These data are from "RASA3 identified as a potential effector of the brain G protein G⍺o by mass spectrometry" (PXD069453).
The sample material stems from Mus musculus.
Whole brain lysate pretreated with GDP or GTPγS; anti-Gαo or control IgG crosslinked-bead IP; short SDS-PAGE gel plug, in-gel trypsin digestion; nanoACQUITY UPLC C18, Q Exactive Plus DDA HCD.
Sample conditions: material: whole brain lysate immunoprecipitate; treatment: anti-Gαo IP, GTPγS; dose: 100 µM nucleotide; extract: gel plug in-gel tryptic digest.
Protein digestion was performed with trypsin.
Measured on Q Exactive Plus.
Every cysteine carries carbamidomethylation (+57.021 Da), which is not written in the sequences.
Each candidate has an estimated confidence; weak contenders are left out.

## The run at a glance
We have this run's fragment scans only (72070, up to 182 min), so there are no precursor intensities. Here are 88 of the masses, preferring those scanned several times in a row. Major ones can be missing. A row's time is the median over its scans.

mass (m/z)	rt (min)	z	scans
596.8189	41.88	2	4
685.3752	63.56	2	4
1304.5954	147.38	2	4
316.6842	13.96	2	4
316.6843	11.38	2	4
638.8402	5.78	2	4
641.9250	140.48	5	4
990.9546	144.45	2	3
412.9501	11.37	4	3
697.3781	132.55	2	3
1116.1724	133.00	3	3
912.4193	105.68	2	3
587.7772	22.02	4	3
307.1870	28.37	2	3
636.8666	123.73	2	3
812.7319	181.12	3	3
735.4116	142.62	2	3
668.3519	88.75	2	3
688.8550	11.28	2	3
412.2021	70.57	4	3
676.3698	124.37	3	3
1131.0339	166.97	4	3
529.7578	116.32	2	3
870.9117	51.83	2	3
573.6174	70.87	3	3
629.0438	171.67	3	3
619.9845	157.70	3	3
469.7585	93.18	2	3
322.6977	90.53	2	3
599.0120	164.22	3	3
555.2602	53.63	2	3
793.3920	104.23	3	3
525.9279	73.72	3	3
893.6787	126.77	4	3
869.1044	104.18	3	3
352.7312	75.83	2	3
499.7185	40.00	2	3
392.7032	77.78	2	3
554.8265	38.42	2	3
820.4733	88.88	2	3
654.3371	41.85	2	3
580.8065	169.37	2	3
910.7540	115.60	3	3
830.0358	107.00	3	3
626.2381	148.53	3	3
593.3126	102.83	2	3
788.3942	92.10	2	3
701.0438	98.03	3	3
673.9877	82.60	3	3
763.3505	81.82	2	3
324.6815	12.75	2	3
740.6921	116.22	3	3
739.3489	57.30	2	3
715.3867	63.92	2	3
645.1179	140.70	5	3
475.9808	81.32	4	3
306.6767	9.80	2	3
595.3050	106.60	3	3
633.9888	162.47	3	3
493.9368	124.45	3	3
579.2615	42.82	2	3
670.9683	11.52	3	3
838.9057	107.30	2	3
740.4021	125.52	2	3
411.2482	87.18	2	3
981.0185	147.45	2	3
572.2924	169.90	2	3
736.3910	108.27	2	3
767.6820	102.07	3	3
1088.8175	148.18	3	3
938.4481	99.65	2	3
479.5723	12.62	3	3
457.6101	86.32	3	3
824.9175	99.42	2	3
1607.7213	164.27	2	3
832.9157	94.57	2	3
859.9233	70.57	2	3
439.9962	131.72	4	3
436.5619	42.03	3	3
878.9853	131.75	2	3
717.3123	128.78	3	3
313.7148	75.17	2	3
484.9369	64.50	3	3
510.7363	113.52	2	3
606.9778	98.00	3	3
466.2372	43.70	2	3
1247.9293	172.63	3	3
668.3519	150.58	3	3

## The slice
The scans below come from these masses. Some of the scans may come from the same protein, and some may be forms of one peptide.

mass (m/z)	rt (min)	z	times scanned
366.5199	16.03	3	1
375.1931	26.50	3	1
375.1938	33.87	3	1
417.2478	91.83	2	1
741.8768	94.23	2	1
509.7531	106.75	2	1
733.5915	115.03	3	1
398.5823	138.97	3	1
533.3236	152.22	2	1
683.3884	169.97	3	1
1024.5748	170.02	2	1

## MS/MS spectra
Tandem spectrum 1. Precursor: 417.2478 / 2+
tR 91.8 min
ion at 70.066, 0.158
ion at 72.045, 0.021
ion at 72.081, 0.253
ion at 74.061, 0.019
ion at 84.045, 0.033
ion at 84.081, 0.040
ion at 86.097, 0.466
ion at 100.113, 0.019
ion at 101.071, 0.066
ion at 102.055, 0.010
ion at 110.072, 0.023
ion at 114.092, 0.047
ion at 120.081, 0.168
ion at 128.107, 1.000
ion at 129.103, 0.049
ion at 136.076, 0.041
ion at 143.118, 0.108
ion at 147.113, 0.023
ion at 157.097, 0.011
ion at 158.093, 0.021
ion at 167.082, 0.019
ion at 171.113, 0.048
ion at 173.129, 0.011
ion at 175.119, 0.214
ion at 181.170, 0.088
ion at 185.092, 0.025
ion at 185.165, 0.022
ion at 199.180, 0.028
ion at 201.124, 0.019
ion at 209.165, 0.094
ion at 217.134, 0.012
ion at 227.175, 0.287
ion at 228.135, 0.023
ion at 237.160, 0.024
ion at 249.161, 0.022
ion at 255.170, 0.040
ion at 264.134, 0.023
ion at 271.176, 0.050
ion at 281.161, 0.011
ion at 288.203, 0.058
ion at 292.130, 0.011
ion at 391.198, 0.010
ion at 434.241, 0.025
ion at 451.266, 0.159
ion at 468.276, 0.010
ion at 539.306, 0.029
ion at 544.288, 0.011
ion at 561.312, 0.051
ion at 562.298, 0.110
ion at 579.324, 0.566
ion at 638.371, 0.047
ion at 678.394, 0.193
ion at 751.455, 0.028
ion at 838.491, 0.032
First choice: unknown

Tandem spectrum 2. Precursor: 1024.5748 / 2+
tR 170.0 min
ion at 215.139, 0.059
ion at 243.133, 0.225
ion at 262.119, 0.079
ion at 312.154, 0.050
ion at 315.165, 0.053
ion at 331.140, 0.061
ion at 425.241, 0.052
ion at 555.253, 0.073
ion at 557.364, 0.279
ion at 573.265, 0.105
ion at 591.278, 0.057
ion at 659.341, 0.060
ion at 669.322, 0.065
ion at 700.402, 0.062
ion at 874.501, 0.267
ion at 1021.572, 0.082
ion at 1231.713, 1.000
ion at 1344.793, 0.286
First choice: ELFNSIIPLFGPYPSLLK
Assignment confidence: fairly confident
Other candidates: none found
Explained peaks: 215.139 a2 | 243.133 b2 | 262.119 internal FN | 315.165 internal NSI | 557.364 y5 | 573.265 b5-H2O | 591.278 b5 | 874.501 y8 | 1021.572 y9 | 1231.713 y11 | 1344.793 y12

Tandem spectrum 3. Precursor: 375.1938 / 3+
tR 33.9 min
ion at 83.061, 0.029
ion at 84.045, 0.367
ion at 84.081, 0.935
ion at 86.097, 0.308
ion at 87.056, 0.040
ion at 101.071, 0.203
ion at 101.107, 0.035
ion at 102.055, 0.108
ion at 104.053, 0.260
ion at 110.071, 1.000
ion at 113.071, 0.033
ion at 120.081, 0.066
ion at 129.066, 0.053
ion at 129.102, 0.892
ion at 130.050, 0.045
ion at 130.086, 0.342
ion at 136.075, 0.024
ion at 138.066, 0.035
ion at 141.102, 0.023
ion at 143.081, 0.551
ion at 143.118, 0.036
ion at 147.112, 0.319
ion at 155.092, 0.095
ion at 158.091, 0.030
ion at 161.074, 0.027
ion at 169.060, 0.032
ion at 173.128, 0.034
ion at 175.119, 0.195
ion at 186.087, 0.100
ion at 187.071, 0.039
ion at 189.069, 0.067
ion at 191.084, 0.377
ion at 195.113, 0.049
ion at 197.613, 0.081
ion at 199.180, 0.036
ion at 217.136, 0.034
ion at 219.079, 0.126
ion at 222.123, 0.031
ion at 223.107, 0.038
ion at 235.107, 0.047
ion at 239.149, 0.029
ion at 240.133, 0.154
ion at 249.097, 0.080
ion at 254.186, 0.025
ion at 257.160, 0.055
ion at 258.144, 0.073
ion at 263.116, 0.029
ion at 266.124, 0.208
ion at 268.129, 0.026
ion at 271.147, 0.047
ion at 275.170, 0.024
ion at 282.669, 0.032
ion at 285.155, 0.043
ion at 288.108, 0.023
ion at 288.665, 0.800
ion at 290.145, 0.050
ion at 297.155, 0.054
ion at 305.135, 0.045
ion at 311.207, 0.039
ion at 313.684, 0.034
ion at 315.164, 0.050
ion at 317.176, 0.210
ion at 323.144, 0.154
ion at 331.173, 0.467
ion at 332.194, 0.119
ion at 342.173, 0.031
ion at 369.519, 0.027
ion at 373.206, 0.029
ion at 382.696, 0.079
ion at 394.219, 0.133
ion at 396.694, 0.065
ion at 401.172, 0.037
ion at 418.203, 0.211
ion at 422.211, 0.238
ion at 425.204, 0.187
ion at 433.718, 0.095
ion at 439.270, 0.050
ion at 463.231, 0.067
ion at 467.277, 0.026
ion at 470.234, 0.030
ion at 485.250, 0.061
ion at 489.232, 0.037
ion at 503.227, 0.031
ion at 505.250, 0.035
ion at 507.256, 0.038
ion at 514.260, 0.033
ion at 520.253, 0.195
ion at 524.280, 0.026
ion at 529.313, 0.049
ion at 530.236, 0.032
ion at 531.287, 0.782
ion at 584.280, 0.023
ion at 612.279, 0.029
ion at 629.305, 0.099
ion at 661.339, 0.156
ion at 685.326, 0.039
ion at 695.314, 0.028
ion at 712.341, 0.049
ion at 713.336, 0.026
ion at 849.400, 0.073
First choice: [Delta:H(2)C(2)]-GYISHQHQK
Assignment confidence: fairly confident
Other candidates: none found
Explained peaks: 84.045 b1 | 84.081 Imm-K-NH3 | 86.097 Imm-L/I | 101.071 Imm-Q | 101.107 Imm-K | 110.071 Imm-H | 129.102 y1-H2O | 130.086 y1-NH3 | 136.075 Imm-Y | 147.112 y1 | 257.160 y2-H2O | 258.144 y2-NH3 | 275.170 y2 | 332.194 a3 | 369.519 parent-NH3+++ | 382.696 y6++ | 394.219 y3-H2O | 425.204 b7++ | 489.232 b8++ | 584.280 b5 | 695.314 b6-NH3 | 712.341 b6 | 849.400 b7

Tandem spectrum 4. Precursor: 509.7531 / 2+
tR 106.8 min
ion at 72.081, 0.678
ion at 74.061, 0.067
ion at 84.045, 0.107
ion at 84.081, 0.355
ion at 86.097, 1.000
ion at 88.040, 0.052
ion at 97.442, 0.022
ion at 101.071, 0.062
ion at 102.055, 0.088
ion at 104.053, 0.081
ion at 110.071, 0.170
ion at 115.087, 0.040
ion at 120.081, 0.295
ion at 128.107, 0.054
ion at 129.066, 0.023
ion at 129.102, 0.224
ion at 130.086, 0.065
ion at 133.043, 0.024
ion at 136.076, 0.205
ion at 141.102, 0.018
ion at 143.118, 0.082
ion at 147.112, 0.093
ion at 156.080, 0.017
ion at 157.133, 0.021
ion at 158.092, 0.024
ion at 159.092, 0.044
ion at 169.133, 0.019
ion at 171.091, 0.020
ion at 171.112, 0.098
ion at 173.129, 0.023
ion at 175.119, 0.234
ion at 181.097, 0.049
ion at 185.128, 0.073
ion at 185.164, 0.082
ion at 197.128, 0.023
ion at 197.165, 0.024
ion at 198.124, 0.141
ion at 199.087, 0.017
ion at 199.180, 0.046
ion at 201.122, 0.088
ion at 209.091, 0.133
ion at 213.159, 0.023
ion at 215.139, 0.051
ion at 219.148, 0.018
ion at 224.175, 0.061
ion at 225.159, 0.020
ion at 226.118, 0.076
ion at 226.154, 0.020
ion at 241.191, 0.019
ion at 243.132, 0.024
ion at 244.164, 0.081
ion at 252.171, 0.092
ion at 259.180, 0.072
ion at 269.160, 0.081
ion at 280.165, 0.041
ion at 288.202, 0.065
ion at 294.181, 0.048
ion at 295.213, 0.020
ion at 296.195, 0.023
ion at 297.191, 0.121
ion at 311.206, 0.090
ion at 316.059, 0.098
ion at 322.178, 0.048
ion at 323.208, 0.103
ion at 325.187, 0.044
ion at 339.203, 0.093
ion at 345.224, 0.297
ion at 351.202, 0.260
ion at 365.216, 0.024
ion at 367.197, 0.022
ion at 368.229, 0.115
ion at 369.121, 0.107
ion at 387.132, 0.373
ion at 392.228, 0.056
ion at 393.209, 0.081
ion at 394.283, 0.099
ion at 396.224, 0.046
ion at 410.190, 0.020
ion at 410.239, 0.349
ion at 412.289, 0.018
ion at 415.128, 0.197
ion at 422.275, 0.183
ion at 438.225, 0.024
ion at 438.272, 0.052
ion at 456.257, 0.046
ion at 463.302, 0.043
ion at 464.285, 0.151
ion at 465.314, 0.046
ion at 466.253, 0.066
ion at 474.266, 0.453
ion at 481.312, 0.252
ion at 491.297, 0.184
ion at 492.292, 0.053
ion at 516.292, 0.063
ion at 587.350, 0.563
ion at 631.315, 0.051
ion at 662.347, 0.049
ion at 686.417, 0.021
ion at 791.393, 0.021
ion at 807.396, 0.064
First choice: no reliable match

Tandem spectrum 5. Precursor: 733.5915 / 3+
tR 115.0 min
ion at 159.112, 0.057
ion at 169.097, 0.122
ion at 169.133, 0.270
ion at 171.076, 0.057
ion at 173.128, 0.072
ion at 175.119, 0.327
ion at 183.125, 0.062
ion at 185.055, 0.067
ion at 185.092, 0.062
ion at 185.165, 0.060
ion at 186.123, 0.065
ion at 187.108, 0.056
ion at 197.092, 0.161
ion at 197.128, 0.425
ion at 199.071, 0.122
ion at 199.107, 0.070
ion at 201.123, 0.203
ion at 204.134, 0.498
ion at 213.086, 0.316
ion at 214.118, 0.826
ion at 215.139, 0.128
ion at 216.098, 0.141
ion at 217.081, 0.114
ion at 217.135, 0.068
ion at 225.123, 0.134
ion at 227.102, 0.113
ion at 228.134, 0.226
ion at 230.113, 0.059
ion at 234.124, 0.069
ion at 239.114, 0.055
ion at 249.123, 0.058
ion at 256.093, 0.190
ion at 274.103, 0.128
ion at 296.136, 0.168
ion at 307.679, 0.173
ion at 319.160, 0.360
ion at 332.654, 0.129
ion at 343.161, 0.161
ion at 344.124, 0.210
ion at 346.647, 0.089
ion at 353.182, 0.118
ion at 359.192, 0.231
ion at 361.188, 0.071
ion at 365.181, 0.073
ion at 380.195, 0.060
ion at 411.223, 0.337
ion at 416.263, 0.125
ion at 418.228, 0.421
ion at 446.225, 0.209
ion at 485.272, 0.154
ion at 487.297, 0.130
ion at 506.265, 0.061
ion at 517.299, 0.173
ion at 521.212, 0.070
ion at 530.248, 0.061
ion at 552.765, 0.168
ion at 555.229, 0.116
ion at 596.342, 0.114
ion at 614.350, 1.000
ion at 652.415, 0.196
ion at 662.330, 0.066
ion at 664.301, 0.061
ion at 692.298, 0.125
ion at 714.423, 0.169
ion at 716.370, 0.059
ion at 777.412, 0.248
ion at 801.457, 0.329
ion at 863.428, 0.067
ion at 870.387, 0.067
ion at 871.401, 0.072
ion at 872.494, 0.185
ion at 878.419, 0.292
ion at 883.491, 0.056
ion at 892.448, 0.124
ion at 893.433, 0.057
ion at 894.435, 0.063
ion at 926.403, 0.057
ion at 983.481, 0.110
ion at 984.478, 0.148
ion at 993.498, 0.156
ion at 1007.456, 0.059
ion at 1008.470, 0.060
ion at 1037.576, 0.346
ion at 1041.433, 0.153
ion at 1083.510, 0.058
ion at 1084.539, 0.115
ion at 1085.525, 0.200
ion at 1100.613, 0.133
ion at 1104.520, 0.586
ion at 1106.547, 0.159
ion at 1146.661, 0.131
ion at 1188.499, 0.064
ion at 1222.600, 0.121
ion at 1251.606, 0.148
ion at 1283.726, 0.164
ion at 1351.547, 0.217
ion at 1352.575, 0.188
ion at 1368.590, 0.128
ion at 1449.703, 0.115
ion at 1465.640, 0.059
First choice: not identified

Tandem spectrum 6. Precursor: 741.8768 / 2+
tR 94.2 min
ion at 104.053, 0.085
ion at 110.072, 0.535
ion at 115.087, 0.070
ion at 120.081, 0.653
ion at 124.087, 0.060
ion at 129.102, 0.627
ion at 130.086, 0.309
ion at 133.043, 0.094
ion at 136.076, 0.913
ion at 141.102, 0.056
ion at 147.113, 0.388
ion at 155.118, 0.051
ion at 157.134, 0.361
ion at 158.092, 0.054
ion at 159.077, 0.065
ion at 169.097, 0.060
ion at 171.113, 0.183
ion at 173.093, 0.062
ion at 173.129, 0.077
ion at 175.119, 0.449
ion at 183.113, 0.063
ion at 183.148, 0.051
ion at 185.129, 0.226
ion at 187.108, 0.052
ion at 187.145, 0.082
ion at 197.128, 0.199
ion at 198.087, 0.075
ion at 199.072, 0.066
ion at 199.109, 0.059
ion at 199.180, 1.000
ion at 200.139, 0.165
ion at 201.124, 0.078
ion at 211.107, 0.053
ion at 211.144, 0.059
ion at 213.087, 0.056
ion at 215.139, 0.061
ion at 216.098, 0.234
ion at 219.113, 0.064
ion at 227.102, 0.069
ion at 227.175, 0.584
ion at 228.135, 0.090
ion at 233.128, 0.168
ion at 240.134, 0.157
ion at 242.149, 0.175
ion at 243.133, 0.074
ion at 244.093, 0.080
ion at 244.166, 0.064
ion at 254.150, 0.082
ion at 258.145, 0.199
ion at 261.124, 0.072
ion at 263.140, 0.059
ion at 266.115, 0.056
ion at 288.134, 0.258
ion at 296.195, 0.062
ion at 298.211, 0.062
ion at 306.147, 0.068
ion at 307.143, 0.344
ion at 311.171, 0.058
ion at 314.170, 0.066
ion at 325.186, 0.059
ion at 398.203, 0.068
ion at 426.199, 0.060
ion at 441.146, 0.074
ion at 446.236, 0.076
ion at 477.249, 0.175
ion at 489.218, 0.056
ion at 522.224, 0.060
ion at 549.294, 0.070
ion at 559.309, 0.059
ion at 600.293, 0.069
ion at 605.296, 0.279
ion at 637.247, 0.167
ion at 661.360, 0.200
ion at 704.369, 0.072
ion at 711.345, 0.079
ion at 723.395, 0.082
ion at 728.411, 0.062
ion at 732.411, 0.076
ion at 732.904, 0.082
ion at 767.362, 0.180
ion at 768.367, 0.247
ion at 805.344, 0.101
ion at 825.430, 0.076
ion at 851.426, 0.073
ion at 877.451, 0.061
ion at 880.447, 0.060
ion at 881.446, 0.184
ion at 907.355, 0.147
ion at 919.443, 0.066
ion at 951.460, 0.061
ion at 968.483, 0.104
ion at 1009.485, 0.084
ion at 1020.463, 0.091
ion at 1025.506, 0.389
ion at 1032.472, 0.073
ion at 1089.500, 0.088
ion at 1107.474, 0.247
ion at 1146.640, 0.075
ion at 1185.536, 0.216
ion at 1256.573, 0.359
First choice: LIACGSLYQGICK
Assignment confidence: confident
Other candidates: none found
Explained peaks: 129.102 y1-H2O | 130.086 y1-NH3 | 133.043 Imm-C(cam) | 136.076 Imm-Y | 147.113 y1 | 199.180 a2 | 227.175 b2 | 240.134 internal GSL-H2O | 258.145 internal GSL | 298.211 b3 | 307.143 y2 | 477.249 y4 | 768.367 y6 | 881.446 y7 | 951.460 y8-NH3 | 968.483 y8 | 1025.506 y9 | 1185.536 y10 | 1256.573 y11

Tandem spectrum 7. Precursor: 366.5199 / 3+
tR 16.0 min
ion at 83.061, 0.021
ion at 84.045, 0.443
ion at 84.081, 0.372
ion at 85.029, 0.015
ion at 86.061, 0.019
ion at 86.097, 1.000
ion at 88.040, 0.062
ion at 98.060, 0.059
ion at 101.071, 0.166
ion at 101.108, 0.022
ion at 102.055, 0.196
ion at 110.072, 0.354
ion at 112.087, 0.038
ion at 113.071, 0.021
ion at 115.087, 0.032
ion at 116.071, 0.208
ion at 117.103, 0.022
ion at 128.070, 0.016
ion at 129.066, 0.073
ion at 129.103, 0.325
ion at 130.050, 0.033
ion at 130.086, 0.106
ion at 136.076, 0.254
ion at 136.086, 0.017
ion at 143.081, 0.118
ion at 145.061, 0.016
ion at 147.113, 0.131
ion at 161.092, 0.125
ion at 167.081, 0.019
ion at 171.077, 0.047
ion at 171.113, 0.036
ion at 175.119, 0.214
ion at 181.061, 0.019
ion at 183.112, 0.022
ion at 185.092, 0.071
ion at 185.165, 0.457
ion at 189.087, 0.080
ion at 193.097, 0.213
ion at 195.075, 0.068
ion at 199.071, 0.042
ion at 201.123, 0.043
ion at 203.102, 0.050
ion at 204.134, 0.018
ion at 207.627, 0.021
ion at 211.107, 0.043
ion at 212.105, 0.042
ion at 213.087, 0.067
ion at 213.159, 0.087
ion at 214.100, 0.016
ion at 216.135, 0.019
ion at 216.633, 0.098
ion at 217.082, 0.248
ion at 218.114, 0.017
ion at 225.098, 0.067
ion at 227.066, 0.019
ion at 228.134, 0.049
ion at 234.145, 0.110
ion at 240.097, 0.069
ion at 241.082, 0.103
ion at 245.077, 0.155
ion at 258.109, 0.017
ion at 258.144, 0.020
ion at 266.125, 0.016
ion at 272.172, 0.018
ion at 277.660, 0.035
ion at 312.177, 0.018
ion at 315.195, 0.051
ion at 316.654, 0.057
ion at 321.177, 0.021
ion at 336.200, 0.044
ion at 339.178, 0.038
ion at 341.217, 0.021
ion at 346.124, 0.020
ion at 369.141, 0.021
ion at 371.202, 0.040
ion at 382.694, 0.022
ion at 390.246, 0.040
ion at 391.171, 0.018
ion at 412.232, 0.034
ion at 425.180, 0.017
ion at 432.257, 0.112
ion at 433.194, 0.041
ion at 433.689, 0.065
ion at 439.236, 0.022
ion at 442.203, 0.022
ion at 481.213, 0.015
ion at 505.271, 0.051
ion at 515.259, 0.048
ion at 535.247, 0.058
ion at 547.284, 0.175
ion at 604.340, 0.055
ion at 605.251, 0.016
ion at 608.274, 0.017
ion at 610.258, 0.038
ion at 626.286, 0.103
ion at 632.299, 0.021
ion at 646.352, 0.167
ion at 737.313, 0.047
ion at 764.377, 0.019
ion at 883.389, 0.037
First choice: GYISHQHQK
Assignment confidence: fairly confident
Other candidates: none found
Explained peaks: 84.045 Imm-Q-NH3 | 84.081 Imm-K-NH3 | 86.097 Imm-L/I | 101.071 Imm-Q | 101.108 Imm-K | 110.072 Imm-H | 129.103 y1-H2O | 130.086 y1-NH3 | 136.076 Imm-Y | 147.113 y1 | 193.097 a2 | 258.144 y2-NH3 | 339.178 y5++ | 382.694 y6++ | 412.232 y3 | 439.236 y7++ | 764.377 y6

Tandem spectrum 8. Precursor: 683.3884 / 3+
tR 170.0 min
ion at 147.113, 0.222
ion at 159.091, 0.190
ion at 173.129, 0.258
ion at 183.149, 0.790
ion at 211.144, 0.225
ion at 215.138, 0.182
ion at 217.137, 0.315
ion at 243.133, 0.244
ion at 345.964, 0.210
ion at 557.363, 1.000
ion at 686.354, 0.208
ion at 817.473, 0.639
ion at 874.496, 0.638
Same neutral mass as scan 2, at another charge and at about the same time. Shared peaks include that scan's b2, y5 and y8.
First choice: ELFNSIIPLFGPYPSLLK
Assignment confidence: fairly confident
Other candidates: none found
Explained peaks: 147.113 y1 | 183.149 internal IP-CO | 211.144 internal IP | 215.138 a2 | 243.133 b2 | 557.363 y5 | 686.354 b6-H2O | 817.473 y7 | 874.496 y8

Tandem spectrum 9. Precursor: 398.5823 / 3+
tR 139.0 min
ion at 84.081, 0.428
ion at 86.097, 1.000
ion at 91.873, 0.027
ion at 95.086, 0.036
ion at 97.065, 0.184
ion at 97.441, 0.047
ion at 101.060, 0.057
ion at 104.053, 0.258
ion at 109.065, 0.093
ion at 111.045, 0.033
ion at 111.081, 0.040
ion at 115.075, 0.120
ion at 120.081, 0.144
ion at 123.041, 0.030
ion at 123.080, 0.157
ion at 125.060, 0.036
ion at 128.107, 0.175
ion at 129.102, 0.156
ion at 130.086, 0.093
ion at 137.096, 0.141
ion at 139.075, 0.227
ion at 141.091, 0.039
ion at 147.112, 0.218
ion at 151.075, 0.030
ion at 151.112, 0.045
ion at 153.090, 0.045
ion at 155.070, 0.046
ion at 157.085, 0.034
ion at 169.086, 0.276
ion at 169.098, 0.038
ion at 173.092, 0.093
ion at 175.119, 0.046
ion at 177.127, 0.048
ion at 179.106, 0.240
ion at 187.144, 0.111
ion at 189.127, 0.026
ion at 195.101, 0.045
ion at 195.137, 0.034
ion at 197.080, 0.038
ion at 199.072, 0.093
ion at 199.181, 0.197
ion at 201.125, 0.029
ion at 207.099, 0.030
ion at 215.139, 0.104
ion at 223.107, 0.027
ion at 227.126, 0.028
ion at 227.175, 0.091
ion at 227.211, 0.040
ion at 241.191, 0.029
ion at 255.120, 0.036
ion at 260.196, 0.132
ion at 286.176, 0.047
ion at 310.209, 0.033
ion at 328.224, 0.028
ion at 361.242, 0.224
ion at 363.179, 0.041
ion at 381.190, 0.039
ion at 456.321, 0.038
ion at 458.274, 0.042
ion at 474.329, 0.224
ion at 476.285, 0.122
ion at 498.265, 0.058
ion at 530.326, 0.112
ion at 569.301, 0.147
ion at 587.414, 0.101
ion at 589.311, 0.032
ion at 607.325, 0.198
First choice: KFLSMLLTLK
Assignment confidence: confident
Other candidates: none found
Explained peaks: 84.081 Imm-K-NH3 | 86.097 Imm-L/I | 104.053 Imm-M | 120.081 Imm-F | 129.102 y1-H2O | 130.086 y1-NH3 | 147.112 y1 | 260.196 y2 | 310.209 internal LLT-H2O | 328.224 internal LLT | 361.242 y3 | 456.321 y4-H2O | 458.274 b4-H2O | 474.329 y4 | 476.285 b4 | 587.414 y5 | 589.311 b5-H2O | 607.325 b5

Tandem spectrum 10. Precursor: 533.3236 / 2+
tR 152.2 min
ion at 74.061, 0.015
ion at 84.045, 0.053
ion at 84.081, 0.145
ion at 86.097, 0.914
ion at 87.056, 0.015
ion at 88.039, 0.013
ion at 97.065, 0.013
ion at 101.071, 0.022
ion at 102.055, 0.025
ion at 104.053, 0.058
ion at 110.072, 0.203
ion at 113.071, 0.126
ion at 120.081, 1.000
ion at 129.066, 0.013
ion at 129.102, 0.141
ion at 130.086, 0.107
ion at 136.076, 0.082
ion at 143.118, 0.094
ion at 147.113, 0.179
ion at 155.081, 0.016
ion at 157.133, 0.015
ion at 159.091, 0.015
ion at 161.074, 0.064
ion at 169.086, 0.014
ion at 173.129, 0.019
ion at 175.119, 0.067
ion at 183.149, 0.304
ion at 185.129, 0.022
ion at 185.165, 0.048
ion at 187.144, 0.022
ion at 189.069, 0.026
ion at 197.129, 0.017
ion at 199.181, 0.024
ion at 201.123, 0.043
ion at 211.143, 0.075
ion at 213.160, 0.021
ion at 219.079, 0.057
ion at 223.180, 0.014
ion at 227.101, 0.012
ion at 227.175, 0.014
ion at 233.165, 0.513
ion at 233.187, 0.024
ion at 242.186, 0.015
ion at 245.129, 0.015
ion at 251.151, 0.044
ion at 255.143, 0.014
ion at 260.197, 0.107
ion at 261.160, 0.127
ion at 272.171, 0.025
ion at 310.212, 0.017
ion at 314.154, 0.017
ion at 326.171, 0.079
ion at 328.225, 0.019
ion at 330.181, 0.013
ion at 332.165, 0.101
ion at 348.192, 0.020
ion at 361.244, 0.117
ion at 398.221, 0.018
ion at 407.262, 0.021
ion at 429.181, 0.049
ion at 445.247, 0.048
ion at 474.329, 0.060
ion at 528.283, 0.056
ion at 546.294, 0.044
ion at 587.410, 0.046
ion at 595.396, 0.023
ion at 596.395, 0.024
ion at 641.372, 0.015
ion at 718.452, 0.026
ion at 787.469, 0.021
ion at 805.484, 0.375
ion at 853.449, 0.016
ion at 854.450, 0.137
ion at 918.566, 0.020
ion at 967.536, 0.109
Against scan 9, the neutral mass is about 128.09 Da lighter. Recurring here: scan 9's y1, y2, y3, y4 and y5. Moved by the same mass: scan 9's b4 to 348.192 (b3 here).
First choice: FLSMLLTLK
Assignment confidence: confident
Other candidates: none found
Explained peaks: 74.061 Imm-T | 84.081 Imm-K-NH3 | 86.097 Imm-L/I | 104.053 Imm-M | 120.081 Imm-F | 129.102 y1-H2O | 130.086 y1-NH3 | 147.113 y1 | 173.129 internal LS-CO | 199.181 internal LL-CO | 201.123 internal LS | 219.079 internal SM | 227.175 internal LL | 233.165 a2 | 242.186 y2-H2O | 260.197 y2 | 261.160 b2 | 310.212 internal LLT-H2O | 314.154 internal LSM-H2O | 328.225 internal LLT | 330.181 b3-H2O | 332.165 internal LSM | 348.192 b3 | 361.244 y3 | 445.247 internal LSML | 474.329 y4 | 587.410 y5 | 718.452 y6 | 787.469 y7-H2O | 805.484 y7 | 918.566 y8

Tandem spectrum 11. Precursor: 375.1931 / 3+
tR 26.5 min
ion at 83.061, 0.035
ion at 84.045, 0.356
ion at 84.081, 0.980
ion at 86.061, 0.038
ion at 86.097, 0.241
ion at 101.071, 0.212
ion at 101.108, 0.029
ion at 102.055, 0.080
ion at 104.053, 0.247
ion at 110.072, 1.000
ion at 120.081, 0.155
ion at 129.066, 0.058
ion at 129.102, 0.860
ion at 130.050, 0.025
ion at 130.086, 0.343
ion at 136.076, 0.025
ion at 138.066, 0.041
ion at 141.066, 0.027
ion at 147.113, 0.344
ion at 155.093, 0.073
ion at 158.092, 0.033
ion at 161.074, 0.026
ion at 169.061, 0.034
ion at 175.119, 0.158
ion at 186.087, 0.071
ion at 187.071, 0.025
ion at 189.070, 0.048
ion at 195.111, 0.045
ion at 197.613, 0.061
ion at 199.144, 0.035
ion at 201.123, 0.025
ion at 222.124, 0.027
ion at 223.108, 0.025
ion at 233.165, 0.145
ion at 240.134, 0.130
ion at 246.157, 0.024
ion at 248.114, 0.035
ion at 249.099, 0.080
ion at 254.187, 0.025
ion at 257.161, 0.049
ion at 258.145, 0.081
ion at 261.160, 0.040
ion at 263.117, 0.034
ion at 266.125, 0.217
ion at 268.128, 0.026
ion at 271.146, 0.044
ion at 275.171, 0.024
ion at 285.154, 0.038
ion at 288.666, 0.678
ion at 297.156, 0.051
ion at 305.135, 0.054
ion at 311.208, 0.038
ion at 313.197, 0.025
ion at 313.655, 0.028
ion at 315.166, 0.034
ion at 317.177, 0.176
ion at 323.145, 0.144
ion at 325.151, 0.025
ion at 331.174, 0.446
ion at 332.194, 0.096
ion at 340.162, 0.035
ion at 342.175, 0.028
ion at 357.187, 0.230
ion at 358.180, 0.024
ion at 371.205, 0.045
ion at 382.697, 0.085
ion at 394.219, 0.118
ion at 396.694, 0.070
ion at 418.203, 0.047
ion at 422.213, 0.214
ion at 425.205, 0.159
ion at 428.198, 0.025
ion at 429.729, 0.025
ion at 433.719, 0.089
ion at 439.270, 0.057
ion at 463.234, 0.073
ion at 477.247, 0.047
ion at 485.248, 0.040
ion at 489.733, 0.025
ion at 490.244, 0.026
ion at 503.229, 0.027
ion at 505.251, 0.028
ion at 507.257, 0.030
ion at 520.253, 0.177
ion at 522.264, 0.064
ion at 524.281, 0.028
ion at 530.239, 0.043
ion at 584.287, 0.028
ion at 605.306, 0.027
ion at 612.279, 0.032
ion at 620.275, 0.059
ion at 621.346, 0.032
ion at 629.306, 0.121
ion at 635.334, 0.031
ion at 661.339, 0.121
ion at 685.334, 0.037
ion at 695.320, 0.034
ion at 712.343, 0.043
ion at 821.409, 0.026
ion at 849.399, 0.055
Same precursor as scan 3, but 7 min earlier. The peaks in common include that scan's b1, b5, b6, b7, b7++, y1, y2 and y6++.
First choice: [Delta:H(2)C(2)]-GYISHQHQK
Assignment confidence: fairly confident
Other candidates: none found
Explained peaks: 84.045 b1 | 84.081 Imm-K-NH3 | 86.097 Imm-L/I | 101.071 Imm-Q | 101.108 Imm-K | 110.072 Imm-H | 129.102 y1-H2O | 130.086 y1-NH3 | 136.076 Imm-Y | 147.113 y1 | 257.161 y2-H2O | 258.145 y2-NH3 | 275.171 y2 | 332.194 a3 | 342.175 b3-H2O | 382.697 y6++ | 394.219 y3-H2O | 425.205 b7++ | 584.287 b5 | 695.320 b6-NH3 | 712.343 b6 | 821.409 a7 | 849.399 b7

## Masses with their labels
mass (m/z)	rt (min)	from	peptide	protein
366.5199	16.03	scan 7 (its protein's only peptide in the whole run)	GYISHQHQK	Pcid2 (rests on one peptide)
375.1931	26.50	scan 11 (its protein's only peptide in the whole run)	[Delta:H(2)C(2)]-GYISHQHQK	Pcid2 (rests on one peptide)
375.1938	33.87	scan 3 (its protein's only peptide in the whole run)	[Delta:H(2)C(2)]-GYISHQHQK	Pcid2 (rests on one peptide)
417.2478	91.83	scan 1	unassigned	-
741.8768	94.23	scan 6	LIACGSLYQGICK	Plxna4
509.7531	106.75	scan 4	unassigned	-
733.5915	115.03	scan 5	unassigned	-
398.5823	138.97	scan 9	KFLSMLLTLK	Acsbg1
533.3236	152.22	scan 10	FLSMLLTLK	Acsbg1
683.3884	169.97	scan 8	ELFNSIIPLFGPYPSLLK	Dock4
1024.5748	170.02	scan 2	ELFNSIIPLFGPYPSLLK	Dock4

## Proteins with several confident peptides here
- Scans 9 and 10: 2 peptides of Long-chain-fatty-acid--CoA ligase ACSBG1 (Acsbg1, Q99PU5). These scans cover residues 602-611 of its 721 residues.